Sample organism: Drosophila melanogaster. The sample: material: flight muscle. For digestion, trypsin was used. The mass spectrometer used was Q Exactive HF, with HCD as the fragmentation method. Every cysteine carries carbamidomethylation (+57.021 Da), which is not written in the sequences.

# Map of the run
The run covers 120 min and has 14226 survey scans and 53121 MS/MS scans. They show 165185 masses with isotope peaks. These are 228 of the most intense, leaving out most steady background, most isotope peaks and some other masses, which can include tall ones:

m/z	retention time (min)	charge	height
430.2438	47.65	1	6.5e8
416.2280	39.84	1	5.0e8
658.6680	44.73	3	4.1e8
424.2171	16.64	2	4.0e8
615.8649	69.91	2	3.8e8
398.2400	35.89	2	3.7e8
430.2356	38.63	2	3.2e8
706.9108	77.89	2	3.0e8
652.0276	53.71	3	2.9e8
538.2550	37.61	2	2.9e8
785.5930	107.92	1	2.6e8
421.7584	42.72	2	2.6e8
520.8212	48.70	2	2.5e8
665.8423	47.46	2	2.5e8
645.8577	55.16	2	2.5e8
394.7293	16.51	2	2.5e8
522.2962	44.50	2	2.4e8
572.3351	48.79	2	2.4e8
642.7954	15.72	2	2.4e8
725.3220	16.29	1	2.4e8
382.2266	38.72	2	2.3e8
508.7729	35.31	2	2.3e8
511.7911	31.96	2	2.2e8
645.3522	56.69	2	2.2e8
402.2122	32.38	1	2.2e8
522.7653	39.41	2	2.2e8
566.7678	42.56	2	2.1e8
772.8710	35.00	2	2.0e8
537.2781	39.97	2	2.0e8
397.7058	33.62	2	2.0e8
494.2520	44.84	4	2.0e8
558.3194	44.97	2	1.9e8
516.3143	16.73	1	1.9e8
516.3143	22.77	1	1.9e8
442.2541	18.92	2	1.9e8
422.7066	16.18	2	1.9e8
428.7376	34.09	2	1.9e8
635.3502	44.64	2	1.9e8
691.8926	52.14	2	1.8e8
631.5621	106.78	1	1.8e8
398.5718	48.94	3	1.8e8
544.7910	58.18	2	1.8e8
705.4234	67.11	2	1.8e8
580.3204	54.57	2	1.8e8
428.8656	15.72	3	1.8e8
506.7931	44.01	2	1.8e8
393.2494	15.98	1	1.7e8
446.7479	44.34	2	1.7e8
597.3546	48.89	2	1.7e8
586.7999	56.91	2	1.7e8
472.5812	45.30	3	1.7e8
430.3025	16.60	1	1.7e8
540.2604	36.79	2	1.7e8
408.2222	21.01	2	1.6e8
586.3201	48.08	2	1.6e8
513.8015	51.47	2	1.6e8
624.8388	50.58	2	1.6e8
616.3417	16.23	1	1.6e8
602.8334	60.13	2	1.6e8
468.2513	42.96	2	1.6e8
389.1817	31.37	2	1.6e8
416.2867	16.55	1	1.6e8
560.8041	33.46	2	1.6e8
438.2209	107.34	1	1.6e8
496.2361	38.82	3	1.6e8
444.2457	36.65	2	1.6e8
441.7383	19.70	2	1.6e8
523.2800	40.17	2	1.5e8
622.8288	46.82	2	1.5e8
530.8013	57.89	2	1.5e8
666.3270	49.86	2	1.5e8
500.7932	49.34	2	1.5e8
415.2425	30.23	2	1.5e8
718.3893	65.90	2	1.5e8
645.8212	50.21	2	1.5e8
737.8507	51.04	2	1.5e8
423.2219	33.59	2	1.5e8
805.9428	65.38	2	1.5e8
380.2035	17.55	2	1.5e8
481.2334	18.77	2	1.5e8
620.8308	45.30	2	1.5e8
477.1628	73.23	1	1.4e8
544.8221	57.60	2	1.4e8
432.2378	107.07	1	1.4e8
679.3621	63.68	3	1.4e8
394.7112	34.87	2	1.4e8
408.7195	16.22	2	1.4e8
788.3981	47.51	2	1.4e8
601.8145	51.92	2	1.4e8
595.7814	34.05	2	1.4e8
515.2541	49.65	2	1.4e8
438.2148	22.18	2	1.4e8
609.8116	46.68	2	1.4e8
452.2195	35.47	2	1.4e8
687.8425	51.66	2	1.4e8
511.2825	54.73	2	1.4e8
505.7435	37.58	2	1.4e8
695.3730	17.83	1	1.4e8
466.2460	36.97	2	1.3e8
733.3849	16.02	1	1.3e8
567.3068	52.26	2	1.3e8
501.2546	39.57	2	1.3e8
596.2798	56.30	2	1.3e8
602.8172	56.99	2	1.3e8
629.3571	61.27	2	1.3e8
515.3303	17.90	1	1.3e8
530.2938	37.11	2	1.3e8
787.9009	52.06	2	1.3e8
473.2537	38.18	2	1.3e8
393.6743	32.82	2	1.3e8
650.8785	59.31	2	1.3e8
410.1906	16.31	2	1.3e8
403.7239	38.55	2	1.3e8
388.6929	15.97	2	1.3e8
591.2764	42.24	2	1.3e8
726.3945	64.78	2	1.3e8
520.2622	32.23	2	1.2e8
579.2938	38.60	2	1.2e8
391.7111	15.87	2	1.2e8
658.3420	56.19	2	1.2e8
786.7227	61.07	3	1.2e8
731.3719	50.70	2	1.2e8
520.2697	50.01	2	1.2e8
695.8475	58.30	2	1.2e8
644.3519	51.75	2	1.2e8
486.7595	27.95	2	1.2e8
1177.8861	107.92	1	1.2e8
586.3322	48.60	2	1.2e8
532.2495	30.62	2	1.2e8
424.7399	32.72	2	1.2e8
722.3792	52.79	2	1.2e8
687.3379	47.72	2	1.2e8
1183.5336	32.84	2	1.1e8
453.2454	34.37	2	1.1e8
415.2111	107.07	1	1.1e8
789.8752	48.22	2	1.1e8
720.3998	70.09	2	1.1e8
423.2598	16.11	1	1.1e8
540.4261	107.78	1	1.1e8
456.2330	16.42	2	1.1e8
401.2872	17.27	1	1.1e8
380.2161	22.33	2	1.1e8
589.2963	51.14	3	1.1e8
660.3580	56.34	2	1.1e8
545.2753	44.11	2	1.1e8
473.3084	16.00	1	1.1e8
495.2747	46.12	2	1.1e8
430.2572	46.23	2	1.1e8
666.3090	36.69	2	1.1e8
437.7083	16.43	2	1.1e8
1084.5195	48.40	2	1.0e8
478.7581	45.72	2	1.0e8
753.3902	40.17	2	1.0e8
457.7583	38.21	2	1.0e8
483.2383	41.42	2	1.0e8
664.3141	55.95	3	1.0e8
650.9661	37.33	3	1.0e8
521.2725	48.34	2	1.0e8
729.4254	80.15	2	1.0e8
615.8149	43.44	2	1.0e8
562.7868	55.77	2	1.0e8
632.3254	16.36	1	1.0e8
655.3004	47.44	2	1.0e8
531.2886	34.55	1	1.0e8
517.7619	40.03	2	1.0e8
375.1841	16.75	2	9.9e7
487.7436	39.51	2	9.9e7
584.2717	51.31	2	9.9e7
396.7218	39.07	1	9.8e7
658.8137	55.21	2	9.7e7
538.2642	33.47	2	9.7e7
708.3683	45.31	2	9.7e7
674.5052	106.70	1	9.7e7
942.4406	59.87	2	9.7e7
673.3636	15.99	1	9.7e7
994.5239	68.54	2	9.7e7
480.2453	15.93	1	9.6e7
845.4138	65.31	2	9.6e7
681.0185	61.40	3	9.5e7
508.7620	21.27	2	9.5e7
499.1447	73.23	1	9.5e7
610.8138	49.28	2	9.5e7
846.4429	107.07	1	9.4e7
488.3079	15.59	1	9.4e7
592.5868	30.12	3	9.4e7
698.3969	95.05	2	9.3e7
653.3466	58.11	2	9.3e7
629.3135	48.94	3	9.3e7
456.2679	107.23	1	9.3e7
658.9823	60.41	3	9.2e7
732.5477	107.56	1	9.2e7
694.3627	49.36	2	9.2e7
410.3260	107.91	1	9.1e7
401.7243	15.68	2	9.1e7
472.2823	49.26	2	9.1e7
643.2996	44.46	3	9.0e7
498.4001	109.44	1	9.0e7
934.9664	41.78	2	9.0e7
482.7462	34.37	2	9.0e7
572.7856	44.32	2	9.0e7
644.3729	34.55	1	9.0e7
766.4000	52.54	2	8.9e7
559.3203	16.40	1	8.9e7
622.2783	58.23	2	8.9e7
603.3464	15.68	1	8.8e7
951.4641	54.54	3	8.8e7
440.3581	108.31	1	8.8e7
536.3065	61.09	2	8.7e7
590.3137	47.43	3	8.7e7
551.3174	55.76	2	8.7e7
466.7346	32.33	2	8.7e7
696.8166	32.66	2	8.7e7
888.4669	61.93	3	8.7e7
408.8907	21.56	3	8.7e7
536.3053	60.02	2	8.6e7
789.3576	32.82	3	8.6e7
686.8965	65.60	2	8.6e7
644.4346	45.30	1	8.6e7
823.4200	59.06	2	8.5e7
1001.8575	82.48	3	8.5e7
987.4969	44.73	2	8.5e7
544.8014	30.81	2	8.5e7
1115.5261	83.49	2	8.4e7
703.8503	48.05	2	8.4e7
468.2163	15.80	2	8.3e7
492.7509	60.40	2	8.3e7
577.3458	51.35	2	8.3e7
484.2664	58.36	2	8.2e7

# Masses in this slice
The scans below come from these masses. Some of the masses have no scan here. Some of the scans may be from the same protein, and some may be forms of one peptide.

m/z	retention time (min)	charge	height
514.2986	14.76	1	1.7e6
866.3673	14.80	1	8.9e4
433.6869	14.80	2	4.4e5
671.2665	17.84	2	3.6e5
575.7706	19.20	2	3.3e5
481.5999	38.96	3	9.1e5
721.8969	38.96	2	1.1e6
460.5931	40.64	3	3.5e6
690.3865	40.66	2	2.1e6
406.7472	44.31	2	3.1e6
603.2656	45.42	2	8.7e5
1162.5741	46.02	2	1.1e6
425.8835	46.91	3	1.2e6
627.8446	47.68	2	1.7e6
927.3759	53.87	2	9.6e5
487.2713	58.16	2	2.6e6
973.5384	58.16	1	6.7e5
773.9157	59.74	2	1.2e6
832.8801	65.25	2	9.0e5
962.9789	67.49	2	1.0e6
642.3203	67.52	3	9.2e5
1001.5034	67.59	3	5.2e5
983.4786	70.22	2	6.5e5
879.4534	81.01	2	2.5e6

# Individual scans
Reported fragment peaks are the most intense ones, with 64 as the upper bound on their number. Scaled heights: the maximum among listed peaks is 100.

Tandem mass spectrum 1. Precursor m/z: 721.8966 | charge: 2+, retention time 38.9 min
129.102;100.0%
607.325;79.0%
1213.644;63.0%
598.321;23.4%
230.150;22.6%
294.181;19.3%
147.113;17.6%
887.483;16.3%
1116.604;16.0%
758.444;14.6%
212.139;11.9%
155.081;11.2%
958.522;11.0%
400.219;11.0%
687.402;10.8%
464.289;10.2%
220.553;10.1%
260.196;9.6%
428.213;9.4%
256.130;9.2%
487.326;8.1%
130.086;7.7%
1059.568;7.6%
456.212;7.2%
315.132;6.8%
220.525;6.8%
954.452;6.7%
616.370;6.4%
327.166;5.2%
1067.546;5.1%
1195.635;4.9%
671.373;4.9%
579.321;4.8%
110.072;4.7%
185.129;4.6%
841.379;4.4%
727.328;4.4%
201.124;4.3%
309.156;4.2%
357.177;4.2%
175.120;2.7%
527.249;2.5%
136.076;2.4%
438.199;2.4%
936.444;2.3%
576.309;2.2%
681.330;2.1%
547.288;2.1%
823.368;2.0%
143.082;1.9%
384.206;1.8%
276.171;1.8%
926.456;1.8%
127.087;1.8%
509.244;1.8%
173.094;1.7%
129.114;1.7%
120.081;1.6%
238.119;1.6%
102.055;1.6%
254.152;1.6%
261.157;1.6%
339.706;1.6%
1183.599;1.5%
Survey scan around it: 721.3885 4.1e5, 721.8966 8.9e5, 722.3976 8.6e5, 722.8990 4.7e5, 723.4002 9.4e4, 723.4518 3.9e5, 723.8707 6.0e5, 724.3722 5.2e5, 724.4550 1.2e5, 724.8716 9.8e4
Shortlist:
1) TKPGTAEAAEGGILK (confidence 99%)
Source protein: Ubiquinol-cytochrome c reductase complex assembly factor 1 (Uqcc1, Q9VRZ7)
Peak identities:
imm(E) 102.055
int(PG-CO) 127.087
y1-H2O 129.102
y1-NH3 130.086
int(AA) 143.082
y1 147.113
int(PG) 155.081
int(TA) 173.094
b2-H2O 212.139
b2 230.150
int(PGT-H2O) 238.119
int(PGT) 256.130
y2 260.196
int(AEGG) 315.132
int(PGTA) 327.166
int(EGGI) 357.177
int(PGTAE) 456.212
y5 487.326
b12-NH3^2 527.249
y13-H2O^2 598.321
y13^2 607.325
y6 616.370
y14^2 671.373
y7 687.402
y8 758.444
y9 887.483
y10 958.522
y11 1059.568
b13 1183.599
y13-H2O 1195.635
y13 1213.644

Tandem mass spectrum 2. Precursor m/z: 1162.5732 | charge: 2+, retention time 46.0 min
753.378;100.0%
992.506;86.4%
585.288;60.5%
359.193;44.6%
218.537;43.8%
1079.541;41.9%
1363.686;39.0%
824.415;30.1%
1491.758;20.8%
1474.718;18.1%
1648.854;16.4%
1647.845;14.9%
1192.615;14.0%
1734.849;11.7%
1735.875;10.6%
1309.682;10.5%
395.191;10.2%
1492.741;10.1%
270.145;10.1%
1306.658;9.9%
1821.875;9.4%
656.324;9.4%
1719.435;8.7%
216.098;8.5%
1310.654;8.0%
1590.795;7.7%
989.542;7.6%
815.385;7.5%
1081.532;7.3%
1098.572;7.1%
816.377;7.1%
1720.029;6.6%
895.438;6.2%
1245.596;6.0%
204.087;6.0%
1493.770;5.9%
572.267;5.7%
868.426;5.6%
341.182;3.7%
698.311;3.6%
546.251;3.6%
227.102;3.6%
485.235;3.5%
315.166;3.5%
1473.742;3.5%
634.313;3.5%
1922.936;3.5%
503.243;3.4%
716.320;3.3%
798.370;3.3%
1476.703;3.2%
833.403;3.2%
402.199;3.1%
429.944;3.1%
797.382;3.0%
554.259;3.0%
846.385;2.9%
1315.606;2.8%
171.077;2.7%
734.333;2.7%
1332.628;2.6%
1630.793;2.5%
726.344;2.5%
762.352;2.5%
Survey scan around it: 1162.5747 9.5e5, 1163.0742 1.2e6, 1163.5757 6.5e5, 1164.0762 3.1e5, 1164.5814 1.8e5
Shortlist:
1) STVNTSSGVQGNLSPAAPAPEPDK (confidence 99%)
Source protein: Small ribosomal subunit protein uS10m (mRpS10, Q9VFB2)
Peak identities:
b2-H2O 171.077
int(NT) 216.098
int(PE) 227.102
b3-H2O 270.145
int(TVN) 315.166
y3-H2O 341.182
y3 359.193
int(PAPE) 395.191
b4 402.199
b5-H2O 485.235
b5 503.243
b6-H2O 572.267
y5 585.288
y6 656.324
b8-H2O 716.320
b8 734.333
y7 753.378
b9-H2O 815.385
b9-NH3 816.377
y8 824.415
b9 833.403
y9 895.438
y10 992.506
y11 1079.541
y12 1192.615
b13 1245.596
y13 1306.658
b14-NH3 1315.606
b14 1332.628
y14 1363.686
y15-H2O 1473.742
y15-NH3 1474.718
y15 1491.758
y16 1590.795
y17-NH3 1630.793
y17 1647.845
y17 13C 1648.854
y18 1734.849
y19 1821.875
y20 1922.936

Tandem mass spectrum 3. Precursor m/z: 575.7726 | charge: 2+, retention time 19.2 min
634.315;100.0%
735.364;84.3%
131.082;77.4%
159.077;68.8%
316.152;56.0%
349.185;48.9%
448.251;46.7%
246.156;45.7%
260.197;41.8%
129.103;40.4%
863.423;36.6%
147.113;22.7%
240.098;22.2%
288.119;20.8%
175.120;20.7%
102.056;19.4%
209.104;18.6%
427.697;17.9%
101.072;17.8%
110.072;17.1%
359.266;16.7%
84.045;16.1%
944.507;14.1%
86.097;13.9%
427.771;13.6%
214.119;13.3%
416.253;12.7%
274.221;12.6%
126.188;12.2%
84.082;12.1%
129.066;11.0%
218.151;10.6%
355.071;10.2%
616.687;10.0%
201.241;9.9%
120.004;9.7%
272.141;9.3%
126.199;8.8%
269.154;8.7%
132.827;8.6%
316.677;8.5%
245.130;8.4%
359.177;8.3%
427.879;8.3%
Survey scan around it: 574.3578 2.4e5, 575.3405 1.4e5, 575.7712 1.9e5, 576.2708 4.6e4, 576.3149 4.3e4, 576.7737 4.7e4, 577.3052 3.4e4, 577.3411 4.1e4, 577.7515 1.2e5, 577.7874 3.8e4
Shortlist:
1) SAEQTGEVSSR (confidence 99%)
Source protein: GH25986p (knon, Q8MSH2)
Peak identities:
imm(E-H2O) 84.045
imm(Q) 101.072
imm(E) 102.056
a2 131.082
b2 159.077
y1 175.120
b3 288.119
int(EVS) 316.152
y3 349.185
y7-H2O^2 359.177
y4 448.251
y6 634.315
y7 735.364
y8 863.423

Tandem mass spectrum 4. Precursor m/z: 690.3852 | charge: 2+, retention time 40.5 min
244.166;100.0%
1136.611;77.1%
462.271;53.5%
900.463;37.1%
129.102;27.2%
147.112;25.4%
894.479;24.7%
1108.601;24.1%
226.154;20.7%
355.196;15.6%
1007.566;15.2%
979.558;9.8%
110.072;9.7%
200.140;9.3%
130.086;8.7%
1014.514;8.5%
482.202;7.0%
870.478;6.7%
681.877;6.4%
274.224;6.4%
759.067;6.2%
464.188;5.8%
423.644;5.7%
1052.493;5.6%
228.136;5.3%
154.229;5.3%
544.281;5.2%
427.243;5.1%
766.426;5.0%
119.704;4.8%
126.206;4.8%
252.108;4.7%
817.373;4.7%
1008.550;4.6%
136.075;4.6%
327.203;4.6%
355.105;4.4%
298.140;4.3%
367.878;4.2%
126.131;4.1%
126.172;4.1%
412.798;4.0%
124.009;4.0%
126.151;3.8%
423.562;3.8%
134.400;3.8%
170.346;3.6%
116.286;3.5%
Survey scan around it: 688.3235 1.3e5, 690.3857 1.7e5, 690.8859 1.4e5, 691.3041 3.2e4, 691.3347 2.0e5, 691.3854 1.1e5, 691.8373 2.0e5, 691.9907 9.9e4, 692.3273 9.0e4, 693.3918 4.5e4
Shortlist:
1) VNGRPLEQIEPK (confidence 99%)
Source protein: Small ribosomal subunit protein uS9 (RpS16, Q9W237)
Peak identities:
y1-H2O 129.102
y1-NH3 130.086
y1 147.112
y2-H2O 226.154
y2 244.166
y3-H2O 355.196
b4 427.243
precursor-NH3^2 681.877
b7 766.426
b8 894.479
b9 1007.566
b10 1136.611

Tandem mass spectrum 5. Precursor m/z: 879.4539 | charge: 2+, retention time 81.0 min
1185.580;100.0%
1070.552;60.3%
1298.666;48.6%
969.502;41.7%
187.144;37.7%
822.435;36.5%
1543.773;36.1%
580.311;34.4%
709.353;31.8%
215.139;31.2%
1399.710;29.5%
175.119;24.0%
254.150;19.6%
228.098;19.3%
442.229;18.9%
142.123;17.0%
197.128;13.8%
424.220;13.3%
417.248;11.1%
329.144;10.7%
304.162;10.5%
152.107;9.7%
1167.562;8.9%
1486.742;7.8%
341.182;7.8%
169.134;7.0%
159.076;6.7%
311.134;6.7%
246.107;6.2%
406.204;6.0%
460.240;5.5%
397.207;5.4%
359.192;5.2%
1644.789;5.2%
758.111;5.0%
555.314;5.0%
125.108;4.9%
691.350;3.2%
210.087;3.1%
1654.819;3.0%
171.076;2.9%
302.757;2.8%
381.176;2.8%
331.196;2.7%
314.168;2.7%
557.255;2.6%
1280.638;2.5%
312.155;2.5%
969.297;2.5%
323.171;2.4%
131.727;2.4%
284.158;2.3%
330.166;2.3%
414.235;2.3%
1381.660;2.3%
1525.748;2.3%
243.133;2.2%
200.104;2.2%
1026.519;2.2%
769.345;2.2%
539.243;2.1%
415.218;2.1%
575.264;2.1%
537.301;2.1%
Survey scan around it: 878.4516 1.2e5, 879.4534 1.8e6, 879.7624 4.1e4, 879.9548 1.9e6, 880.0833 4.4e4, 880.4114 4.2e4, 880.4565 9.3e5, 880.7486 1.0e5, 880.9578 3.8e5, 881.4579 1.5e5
Shortlist:
1) LTGSTLDTFLEYIER (confidence 99%)
Source protein: Small ribosomal subunit protein uS10m (mRpS10, Q9VFB2)
Peak identities:
int(TG) 159.076
y1 175.119
a2 187.144
b2-H2O 197.128
b2 215.139
int(TGS-H2O) 228.098
int(LE) 243.133
int(TGS) 246.107
b3-H2O 254.150
y2 304.162
int(TLD-H2O) 312.155
int(TLD) 330.166
a4 331.196
b4-H2O 341.182
b4 359.192
y3 417.248
b5-H2O 442.229
b5 460.240
b6-H2O 555.314
y4 580.311
y5 709.353
y6 822.435
y7 969.502
y8 1070.552
y9-H2O 1167.562
y9 1185.580
y10 1298.666
y11 1399.710
y12 1486.742
y13-H2O 1525.748
y13 1543.773

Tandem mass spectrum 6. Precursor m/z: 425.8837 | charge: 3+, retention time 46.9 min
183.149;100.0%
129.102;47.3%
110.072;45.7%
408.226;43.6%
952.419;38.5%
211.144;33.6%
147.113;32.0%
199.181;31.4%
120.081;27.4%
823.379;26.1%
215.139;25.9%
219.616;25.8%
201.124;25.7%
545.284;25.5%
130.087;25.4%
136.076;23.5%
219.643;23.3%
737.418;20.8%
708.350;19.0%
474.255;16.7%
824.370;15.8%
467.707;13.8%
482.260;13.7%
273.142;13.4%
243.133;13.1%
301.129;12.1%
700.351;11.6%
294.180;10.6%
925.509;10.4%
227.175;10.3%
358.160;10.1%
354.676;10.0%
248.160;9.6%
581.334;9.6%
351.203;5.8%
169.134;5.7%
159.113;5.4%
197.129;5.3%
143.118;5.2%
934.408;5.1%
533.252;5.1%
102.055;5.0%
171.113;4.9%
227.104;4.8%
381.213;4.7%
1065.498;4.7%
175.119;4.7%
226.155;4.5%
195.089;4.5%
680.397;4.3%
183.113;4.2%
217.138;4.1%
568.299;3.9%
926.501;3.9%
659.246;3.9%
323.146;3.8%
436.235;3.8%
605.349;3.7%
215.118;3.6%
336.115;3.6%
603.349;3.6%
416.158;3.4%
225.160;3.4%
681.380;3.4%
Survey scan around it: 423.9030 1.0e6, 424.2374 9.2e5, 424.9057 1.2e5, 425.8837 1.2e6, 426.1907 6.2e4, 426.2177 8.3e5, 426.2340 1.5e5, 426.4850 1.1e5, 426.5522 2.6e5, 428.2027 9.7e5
Shortlist: not identified

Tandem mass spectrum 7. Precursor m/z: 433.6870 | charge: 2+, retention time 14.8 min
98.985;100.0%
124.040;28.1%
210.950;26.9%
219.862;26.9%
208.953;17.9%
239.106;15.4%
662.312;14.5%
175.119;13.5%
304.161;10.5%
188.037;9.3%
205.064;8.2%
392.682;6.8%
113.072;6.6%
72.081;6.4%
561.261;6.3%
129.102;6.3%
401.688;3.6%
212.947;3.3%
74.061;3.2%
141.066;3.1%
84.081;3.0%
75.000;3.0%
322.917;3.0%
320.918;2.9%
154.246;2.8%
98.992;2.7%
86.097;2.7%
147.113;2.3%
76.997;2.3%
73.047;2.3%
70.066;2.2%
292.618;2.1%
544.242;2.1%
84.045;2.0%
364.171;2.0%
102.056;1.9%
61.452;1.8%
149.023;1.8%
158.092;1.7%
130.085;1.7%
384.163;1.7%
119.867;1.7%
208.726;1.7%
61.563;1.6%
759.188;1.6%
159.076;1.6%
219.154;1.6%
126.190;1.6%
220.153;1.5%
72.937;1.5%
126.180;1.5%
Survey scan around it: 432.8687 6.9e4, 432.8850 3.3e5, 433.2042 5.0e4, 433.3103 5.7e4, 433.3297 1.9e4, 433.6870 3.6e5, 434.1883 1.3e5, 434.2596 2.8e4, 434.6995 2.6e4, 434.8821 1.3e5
Shortlist:
1) GM[Oxidation]TQEER (confidence 90%)
Source protein: ATP-dependent RNA helicase WM6 (Hel25E, Q27268)
Peak identities:
imm(T) 74.061
imm(E-H2O) 84.045
imm(E) 102.056
b2-CH4SO 141.066
y1-NH3 158.092
y1 175.119
b2 205.064
y2 304.161
precursor-CH4SO^2 401.688
y4 561.261
y5 662.312

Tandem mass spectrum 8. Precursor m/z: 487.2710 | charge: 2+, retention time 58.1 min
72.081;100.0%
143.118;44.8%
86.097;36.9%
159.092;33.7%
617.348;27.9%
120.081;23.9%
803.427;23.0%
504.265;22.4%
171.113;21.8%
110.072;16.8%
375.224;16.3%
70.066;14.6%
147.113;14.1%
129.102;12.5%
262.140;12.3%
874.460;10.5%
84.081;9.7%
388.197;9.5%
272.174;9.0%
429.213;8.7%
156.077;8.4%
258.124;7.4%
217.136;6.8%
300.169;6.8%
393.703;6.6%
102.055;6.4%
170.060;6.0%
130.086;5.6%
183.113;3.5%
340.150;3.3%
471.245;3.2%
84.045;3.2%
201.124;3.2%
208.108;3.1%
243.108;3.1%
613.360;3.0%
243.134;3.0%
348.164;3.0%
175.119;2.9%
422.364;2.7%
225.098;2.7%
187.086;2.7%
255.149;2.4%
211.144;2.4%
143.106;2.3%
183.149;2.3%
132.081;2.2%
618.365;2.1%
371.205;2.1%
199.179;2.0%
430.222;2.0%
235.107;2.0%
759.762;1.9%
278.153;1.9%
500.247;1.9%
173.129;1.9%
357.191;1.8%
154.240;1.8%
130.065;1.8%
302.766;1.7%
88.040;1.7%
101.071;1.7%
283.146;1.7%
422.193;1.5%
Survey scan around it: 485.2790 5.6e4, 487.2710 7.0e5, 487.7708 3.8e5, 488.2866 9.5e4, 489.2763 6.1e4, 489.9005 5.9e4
Shortlist:
1) VAWLELDK (confidence 99%)
Source protein: Ubiquinol-cytochrome c reductase complex assembly factor 1 (Uqcc1, Q9VRZ7)
Peak identities:
imm(V) 72.081
imm(E-H2O) 84.045
imm(K-NH3) 84.081
imm(L/I) 86.097
imm(D) 88.040
imm(E) 102.055
y1-H2O 129.102
y1-NH3 130.086
a2 143.118
y1 147.113
imm(W) 159.092
b2 171.113
int(LE) 243.134
int(AW) 258.124
y2 262.140
y5-H2O^2 300.169
b3 357.191
int(AWL) 371.205
y3 375.224
y6-NH3^2 393.703
int(WLE) 429.213
int(LELD) 471.245
int(AWLE) 500.247
y4 504.265
y5 617.348
y6 803.427
y7 874.460

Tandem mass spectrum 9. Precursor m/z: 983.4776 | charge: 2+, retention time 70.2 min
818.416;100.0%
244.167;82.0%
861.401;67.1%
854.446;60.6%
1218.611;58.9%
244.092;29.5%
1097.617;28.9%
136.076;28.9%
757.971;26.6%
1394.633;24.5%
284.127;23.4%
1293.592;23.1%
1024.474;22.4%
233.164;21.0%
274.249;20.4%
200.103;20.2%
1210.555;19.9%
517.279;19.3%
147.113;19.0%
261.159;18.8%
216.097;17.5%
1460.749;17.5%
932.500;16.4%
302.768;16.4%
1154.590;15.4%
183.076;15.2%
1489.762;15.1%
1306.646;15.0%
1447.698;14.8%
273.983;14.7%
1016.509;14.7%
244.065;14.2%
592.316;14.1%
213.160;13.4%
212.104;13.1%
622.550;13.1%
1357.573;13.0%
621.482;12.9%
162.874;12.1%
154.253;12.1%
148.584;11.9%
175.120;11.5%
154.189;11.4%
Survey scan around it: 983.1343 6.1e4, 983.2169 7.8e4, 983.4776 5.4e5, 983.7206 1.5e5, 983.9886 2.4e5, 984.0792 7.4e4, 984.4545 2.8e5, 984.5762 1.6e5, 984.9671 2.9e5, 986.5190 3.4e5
Shortlist: unassigned

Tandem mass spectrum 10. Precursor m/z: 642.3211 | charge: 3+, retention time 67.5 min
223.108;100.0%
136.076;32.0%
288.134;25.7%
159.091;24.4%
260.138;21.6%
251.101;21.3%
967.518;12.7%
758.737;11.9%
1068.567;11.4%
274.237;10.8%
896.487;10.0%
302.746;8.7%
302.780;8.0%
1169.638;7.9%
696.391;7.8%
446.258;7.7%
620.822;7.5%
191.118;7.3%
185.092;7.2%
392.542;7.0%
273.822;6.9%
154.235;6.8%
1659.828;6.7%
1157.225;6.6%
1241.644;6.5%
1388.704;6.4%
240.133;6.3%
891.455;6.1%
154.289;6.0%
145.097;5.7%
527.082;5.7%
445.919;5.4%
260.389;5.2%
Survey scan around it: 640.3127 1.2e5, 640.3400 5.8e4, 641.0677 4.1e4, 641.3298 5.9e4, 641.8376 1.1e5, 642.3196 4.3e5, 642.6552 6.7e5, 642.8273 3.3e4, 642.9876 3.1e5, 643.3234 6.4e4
Shortlist:
1) SYTWFATTAAEHLGIEK (confidence 99%)
Source protein: Small ribosomal subunit protein uS10m (mRpS10, Q9VFB2)
Peak identities:
imm(Y) 136.076
imm(W) 159.091
a2 223.108
b2 251.101
int(TW-CO) 260.138
int(TW) 288.134
y4 446.258
y12^2 620.822
y6 696.391
y8 896.487
y9 967.518
y10 1068.567
y11 1169.638

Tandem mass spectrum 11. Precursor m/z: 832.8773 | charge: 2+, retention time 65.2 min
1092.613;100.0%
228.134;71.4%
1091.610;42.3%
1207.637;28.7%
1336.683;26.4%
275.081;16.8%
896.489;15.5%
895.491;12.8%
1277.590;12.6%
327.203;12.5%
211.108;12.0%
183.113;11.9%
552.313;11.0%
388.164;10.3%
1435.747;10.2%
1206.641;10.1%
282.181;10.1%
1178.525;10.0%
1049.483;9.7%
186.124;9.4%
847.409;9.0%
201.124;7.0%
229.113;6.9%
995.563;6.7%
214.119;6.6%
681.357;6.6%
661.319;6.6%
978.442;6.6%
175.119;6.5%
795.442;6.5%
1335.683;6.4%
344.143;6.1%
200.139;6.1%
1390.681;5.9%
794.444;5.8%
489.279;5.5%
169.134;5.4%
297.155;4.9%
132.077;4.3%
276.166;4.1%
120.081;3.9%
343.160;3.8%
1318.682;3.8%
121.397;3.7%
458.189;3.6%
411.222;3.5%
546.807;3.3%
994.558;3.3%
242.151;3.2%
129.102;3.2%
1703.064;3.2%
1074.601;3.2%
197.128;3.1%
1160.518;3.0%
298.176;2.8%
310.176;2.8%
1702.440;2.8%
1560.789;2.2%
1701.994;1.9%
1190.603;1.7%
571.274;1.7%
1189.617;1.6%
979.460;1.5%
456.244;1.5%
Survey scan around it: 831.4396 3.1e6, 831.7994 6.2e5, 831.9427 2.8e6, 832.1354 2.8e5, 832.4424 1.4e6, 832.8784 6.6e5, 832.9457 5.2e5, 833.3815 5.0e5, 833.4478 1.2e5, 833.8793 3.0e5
Shortlist:
1) NCIVEAMWGDVNTR (confidence 99%)
Source protein: Ubiquinol-cytochrome c reductase complex assembly factor 1 (Uqcc1, Q9VRZ7)
Peak identities:
y1 175.119
b2 275.081
y2 276.166
b3 388.164
y4 489.279
y6 661.319
y7 847.409
y8 978.442
y9 1049.483
y10-H2O 1160.518
y10 1178.525
y11 1277.590
y12 1390.681

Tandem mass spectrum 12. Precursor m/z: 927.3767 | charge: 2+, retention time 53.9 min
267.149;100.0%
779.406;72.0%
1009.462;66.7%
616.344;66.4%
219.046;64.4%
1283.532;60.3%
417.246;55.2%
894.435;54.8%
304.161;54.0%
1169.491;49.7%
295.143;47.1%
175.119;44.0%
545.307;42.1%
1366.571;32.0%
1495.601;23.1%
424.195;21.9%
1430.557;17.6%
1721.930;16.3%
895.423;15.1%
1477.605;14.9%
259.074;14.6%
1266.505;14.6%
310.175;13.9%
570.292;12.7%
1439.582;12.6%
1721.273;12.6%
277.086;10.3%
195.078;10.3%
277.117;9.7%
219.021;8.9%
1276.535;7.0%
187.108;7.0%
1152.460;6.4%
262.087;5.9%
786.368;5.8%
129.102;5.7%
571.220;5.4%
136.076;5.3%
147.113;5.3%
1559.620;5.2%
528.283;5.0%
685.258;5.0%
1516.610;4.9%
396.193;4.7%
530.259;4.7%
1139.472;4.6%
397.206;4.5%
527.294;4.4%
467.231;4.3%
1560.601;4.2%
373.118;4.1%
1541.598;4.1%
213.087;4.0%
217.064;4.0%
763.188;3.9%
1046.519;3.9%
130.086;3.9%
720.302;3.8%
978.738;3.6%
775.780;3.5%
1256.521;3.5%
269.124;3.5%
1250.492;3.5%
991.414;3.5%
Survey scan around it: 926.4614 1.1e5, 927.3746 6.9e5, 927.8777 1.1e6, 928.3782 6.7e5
Shortlist:
1) FFEM[Oxidation]NCDDYAQIER (confidence 99%)
Source protein: Ubiquinol-cytochrome c reductase complex assembly factor 1 (Uqcc1, Q9VRZ7)
Peak identities:
imm(Y) 136.076
y1 175.119
int(EM[Oxidation]-H2O) 259.074
int(M[Oxidation]N) 262.087
a2 267.149
int(EM[Oxidation]) 277.086
int(FE) 277.117
b2 295.143
y2 304.161
a3 396.193
y3 417.246
b3 424.195
y4-H2O 527.294
y4-NH3 528.283
y4 545.307
b4 571.220
y5 616.344
b5 685.258
y6 779.406
y7 894.435
y8 1009.462
y9-NH3 1152.460
y9 1169.491
y10-NH3 1266.505
y10 1283.532
y11-CH4SO 1366.571
y11 1430.557
y12-H2O 1541.598
y12 1559.620

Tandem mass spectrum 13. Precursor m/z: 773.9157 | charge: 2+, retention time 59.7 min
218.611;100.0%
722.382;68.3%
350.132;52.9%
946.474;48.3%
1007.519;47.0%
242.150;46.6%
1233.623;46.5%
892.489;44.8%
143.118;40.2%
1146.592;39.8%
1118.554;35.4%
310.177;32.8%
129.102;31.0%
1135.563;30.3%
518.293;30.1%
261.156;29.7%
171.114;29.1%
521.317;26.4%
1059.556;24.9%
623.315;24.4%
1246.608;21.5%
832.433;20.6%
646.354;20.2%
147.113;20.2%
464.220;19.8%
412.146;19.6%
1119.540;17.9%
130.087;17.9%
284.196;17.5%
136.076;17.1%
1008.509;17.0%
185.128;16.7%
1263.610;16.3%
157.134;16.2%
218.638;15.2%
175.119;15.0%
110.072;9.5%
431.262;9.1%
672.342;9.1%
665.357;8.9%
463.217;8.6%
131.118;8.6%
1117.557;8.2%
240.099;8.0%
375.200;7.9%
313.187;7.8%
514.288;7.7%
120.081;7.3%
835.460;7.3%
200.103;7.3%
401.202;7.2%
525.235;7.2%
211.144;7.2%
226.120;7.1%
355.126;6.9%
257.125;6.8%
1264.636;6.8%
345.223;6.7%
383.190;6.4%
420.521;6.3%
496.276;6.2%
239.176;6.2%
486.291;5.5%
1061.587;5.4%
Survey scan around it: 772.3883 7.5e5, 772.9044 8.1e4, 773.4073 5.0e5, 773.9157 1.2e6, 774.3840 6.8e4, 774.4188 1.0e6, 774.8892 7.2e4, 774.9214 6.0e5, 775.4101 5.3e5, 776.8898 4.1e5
Shortlist:
1) GIIQQDGLGFSGLNK (confidence 99%)
Source protein: Mitochondrial 2-oxodicarboxylate carrier (Dmel\CG5254, Q9V3T2)
Peak identities:
imm(F) 120.081
y1-H2O 129.102
y1-NH3 130.087
a2 143.118
y1 147.113
b2 171.114
y2 261.156
b3 284.196
y4 431.262
y5 518.293
y12-H2O^2 623.315
y6 665.357
y7 722.382
y8 835.460
y9 892.489
y10 1007.519
y11-H2O 1117.557
y11-NH3 1118.554
y11 1135.563
y12-NH3 1246.608
Probably mixed in: IAQSSINWSALAER [z=2] - y1 175.119, b2 185.128, b3 313.187, y3 375.200, y6 646.354, y7 832.433, y8 946.474, y9 1059.556, y10 1146.592, y11 1233.623

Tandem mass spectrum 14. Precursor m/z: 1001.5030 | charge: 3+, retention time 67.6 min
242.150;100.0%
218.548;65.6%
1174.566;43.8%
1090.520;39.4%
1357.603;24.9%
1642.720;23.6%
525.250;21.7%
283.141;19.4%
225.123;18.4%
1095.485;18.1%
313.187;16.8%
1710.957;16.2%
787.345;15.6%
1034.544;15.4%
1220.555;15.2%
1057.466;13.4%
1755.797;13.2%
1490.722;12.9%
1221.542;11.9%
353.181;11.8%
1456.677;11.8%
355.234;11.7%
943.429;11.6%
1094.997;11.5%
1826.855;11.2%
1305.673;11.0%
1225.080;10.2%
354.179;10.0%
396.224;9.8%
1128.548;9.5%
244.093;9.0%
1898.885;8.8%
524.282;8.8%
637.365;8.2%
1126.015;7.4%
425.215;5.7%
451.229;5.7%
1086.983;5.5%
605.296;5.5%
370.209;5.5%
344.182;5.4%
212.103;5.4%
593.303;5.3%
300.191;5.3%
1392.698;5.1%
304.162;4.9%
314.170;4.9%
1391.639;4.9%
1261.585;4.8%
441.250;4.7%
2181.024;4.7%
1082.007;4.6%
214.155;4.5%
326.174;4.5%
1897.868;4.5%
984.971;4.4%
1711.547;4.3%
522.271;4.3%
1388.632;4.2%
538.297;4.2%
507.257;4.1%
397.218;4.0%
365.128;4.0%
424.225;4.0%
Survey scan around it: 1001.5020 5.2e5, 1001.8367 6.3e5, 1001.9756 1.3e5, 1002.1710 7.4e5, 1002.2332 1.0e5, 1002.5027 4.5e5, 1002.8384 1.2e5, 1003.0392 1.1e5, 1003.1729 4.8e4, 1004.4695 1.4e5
Shortlist:
1) IQIQATPAPNAAALGEVHYNGVFDCFAK (confidence 99%)
Source protein: Mitochondrial 2-oxodicarboxylate carrier (Dmel\CG5254, Q9V3T2)
Peak identities:
int(PN) 212.103
a2 214.155
b2-NH3 225.123
b2 242.150
int(APN) 283.141
int(IQA) 313.187
int(APNA) 354.179
b3 355.234
int(QIQ) 370.209
int(PNAAA) 425.215
int(PAPNA) 451.229
int(PAPNAA) 522.271
y4 525.250
int(PNAAAL) 538.297
b6-H2O 637.365
y6 787.345
y8 943.429
y18^2 984.971
b10 1034.544
y9 1057.466
y20-NH3^2 1082.007
y20^2 1090.520
y21^2 1126.015
y22^2 1174.566
y10 1220.555
y23^2 1225.080
y11 1357.603
y12 1456.677
y14 1642.720
y15 1755.797
y16 1826.855
y17 1897.868
y17 13C 1898.885

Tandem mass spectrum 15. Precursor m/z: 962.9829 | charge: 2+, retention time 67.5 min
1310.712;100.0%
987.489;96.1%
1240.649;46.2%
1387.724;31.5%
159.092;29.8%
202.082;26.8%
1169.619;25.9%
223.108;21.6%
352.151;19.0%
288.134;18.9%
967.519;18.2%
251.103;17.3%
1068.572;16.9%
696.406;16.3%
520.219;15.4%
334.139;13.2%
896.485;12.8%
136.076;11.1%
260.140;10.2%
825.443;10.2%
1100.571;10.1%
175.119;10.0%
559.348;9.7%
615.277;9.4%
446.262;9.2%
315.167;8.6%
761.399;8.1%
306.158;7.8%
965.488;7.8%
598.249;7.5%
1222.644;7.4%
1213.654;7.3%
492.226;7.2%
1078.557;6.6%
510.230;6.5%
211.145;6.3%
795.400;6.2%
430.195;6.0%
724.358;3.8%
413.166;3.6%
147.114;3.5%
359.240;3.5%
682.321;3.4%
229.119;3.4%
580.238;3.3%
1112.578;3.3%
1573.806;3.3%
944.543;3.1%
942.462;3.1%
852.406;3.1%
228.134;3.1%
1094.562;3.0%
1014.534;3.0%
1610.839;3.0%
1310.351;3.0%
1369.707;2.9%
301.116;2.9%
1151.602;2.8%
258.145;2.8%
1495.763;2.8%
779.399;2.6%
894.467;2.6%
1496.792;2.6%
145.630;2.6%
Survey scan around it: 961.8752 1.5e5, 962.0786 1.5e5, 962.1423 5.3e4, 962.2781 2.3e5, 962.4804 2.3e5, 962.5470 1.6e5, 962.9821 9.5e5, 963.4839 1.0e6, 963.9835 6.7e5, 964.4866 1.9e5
Same neutral mass as scan 10, in a different charge state and at about the same time. The peaks in common include scan 10's b2, y4, y6, y8, y9, y10 and y11.
Shortlist:
1) SYTWFATTAAEHLGIEK (confidence 90%)
Source protein: Small ribosomal subunit protein uS10m (mRpS10, Q9VFB2)
Peak identities:
imm(Y) 136.076
y1 147.114
imm(W) 159.092
a2 223.108
b2 251.103
y2-H2O 258.145
int(TW-CO) 260.140
int(TW) 288.134
b3-H2O 334.139
b3 352.151
y4 446.262
b4-H2O 520.219
y5 559.348
y6 696.406
y7 825.443
y8 896.485
y9 967.519
y10 1068.572
y11-H2O 1151.602
y11 1169.619
y12-H2O 1222.644
y12 1240.649
y13-H2O 1369.707
y13 1387.724
y14 1573.806
Probably mixed in: SNIDGQPLIPESWEAIR [z=2] - y1 175.119, b2 202.082, b3 315.167, y3 359.240, b4 430.195, b6 615.277, y6 761.399, y8 987.489, y9 1100.571, y10 1213.654, y11 1310.712

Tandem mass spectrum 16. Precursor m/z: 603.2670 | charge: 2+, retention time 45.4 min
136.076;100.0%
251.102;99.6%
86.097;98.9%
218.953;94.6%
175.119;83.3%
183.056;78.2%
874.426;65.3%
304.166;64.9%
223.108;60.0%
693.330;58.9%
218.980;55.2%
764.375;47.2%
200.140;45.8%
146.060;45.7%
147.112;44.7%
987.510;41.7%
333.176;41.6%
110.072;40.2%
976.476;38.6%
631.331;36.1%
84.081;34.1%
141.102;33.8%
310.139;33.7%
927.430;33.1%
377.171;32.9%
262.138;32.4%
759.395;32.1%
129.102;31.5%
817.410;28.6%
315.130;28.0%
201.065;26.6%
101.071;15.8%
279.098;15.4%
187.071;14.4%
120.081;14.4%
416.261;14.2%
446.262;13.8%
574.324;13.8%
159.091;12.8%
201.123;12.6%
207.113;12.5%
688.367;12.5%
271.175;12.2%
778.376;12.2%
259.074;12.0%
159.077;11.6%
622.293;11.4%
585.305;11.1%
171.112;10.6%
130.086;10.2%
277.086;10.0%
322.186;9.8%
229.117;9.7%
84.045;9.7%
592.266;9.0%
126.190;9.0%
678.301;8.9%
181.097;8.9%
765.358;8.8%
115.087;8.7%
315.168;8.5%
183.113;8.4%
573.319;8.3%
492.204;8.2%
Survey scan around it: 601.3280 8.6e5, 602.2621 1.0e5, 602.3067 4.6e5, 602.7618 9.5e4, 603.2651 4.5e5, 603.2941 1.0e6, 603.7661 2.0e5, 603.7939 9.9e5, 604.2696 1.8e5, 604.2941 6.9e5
Shortlist:
1) DYYAANGEFR (confidence 99%)
Source protein: Dolichyl-diphosphooligosaccharide--protein glycosyltransferase subunit STT3A (CG1518-RA, B3DN57)
Peak identities:
imm(E-H2O) 84.045
imm(F) 120.081
imm(Y) 136.076
y1 175.119
a2 251.102
b2 279.098
y2 322.186
y5 622.293
y6 693.330
y7 764.375
y8 927.430

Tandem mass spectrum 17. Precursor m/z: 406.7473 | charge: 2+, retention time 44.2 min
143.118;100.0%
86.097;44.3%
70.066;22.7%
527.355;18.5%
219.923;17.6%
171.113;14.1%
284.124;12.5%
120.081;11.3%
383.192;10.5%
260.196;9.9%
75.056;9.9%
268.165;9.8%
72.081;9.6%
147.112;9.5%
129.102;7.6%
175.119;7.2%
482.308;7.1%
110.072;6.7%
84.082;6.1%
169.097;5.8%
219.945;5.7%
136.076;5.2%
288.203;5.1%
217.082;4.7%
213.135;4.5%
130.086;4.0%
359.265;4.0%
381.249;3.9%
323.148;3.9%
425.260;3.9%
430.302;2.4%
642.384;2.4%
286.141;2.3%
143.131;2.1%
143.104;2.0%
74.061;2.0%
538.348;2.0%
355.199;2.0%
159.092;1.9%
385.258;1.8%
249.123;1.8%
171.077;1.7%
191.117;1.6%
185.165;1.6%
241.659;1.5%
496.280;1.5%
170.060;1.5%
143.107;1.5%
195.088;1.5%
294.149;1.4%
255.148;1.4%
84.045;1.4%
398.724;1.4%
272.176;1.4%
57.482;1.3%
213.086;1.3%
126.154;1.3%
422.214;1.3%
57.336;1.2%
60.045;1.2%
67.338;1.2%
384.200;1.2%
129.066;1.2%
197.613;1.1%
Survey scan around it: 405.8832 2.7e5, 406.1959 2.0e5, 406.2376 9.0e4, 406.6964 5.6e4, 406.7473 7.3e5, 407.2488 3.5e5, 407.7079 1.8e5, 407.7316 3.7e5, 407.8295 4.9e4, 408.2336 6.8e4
Shortlist:
1) GIDPAVLK (confidence 99%)
Source protein: Small ribosomal subunit protein uS10m (mRpS10, Q9VFB2)
Peak identities:
imm(P) 70.066
imm(V) 72.081
imm(K-NH3) 84.082
imm(L/I) 86.097
y1-H2O 129.102
y1-NH3 130.086
a2 143.118
y1 147.112
int(PA) 169.097
b2 171.113
int(DP) 213.086
y2 260.196
int(PAV) 268.165
int(DPA) 284.124
b3 286.141
a4 355.199
y3 359.265
int(PAVL) 381.249
b4 383.192
y4 430.302
y5 527.355
y6 642.384

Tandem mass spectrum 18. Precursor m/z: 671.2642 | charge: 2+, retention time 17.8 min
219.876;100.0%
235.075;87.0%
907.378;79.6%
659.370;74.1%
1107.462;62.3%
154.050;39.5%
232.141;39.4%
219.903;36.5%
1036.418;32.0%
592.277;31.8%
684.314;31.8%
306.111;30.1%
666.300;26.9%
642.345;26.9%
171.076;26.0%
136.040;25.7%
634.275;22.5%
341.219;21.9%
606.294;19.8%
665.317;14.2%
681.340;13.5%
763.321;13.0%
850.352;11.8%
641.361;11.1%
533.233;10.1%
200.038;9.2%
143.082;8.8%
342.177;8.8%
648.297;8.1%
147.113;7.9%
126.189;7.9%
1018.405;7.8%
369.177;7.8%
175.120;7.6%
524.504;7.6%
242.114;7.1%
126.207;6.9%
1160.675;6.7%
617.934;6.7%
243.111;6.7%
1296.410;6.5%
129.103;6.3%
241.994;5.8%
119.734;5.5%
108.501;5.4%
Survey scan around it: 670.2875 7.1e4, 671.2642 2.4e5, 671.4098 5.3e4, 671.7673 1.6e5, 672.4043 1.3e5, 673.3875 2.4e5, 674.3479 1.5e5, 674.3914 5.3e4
Shortlist:
1) SM[Oxidation]AEGSETGEDGR (confidence 99%)
Source protein: Ubiquinol-cytochrome c reductase complex assembly factor 1 (Uqcc1, Q9VRZ7)
Peak identities:
b2-CH4SO 171.076
y1 175.120
y2 232.141
b2 235.075
b3-CH4SO 242.114
b3 306.111
y5 533.233
y6 634.275
y7 763.321
y8 850.352
y9 907.378
y10-H2O 1018.405
y10 1036.418
y11 1107.462

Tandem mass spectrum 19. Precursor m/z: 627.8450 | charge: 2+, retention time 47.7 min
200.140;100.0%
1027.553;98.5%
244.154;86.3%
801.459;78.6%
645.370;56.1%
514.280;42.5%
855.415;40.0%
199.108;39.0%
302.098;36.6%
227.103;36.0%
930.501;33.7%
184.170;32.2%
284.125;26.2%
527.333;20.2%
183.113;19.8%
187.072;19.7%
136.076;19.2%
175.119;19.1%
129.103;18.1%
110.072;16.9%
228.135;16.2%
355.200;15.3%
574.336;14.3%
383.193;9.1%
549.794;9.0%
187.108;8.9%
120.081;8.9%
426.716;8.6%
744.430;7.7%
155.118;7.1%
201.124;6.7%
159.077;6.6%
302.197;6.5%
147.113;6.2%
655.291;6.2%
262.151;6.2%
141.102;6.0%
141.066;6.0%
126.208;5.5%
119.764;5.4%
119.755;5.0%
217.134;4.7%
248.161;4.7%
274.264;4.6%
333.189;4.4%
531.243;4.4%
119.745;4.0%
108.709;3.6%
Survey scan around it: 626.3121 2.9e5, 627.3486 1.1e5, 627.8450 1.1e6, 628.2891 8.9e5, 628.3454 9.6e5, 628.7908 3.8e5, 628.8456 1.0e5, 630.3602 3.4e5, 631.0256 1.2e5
Shortlist:
1) NLPEGVALQASR (confidence 99%)
Source protein: Small ribosomal subunit protein uS10m (mRpS10, Q9VFB2)
Peak identities:
int(AS-H2O) 141.066
int(AS) 159.077
y1 175.119
int(EG) 187.072
int(PE-CO) 199.108
a2 200.140
int(PE) 227.103
b2 228.135
y2 262.151
int(PEG) 284.125
y3 333.189
int(PEGV) 383.193
y10^2 514.280
y5 574.336
y6 645.370
y7 744.430
y8 801.459
y9 930.501
y10 1027.553

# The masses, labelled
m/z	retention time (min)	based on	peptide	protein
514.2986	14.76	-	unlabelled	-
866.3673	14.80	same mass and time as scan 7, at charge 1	GM[Oxidation]TQEER	Hel25E
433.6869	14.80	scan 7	GM[Oxidation]TQEER	Hel25E
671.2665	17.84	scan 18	SM[Oxidation]AEGSETGEDGR	Uqcc1
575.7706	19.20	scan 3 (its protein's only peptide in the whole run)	SAEQTGEVSSR	knon (rests on one peptide)
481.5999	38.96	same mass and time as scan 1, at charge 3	TKPGTAEAAEGGILK	Uqcc1
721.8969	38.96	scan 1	TKPGTAEAAEGGILK	Uqcc1
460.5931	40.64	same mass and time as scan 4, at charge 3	VNGRPLEQIEPK	RpS16
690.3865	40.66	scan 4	VNGRPLEQIEPK	RpS16
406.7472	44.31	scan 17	GIDPAVLK	mRpS10
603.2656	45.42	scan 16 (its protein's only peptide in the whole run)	DYYAANGEFR	Dolichyl-diphosphooligosaccharide--protein glycosyltransferase subunit STT3A (B3DN57) (rests on one peptide)
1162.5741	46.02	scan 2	STVNTSSGVQGNLSPAAPAPEPDK	mRpS10
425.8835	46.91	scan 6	unlabelled	-
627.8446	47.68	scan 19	NLPEGVALQASR	mRpS10
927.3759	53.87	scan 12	FFEM[Oxidation]NCDDYAQIER	Uqcc1
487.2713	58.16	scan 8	VAWLELDK	Uqcc1
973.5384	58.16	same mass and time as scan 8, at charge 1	VAWLELDK	Uqcc1
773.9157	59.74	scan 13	GIIQQDGLGFSGLNK	Mitochondrial 2-oxodicarboxylate carrier (Q9V3T2)
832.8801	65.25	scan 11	NCIVEAMWGDVNTR	Uqcc1
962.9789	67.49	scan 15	SYTWFATTAAEHLGIEK	mRpS10
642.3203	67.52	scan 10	SYTWFATTAAEHLGIEK	mRpS10
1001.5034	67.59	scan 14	IQIQATPAPNAAALGEVHYNGVFDCFAK	Mitochondrial 2-oxodicarboxylate carrier (Q9V3T2)
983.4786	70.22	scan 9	unlabelled	-
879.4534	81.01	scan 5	LTGSTLDTFLEYIER	mRpS10

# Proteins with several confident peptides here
- Scans 1, 8, 11, 12 and 18: 5 peptides of Ubiquinol-cytochrome c reductase complex assembly factor 1 (Uqcc1, Q9VRZ7). These scans cover residues 54-68, 132-144, 148-161, 210-223 and 249-256 of its 259 residues.
- Scans 2, 5, 10, 15, 17 and 19: 5 peptides of Small ribosomal subunit protein uS10m (mRpS10, Q9VFB2). These scans cover residues 28-51, 62-86 and 130-156 of its 173 residues.
- Scans 13 and 14: 2 peptides of Mitochondrial 2-oxodicarboxylate carrier (Dmel\CG5254, Q9V3T2). These scans cover residues 42-69 and 162-176 of its 306 residues.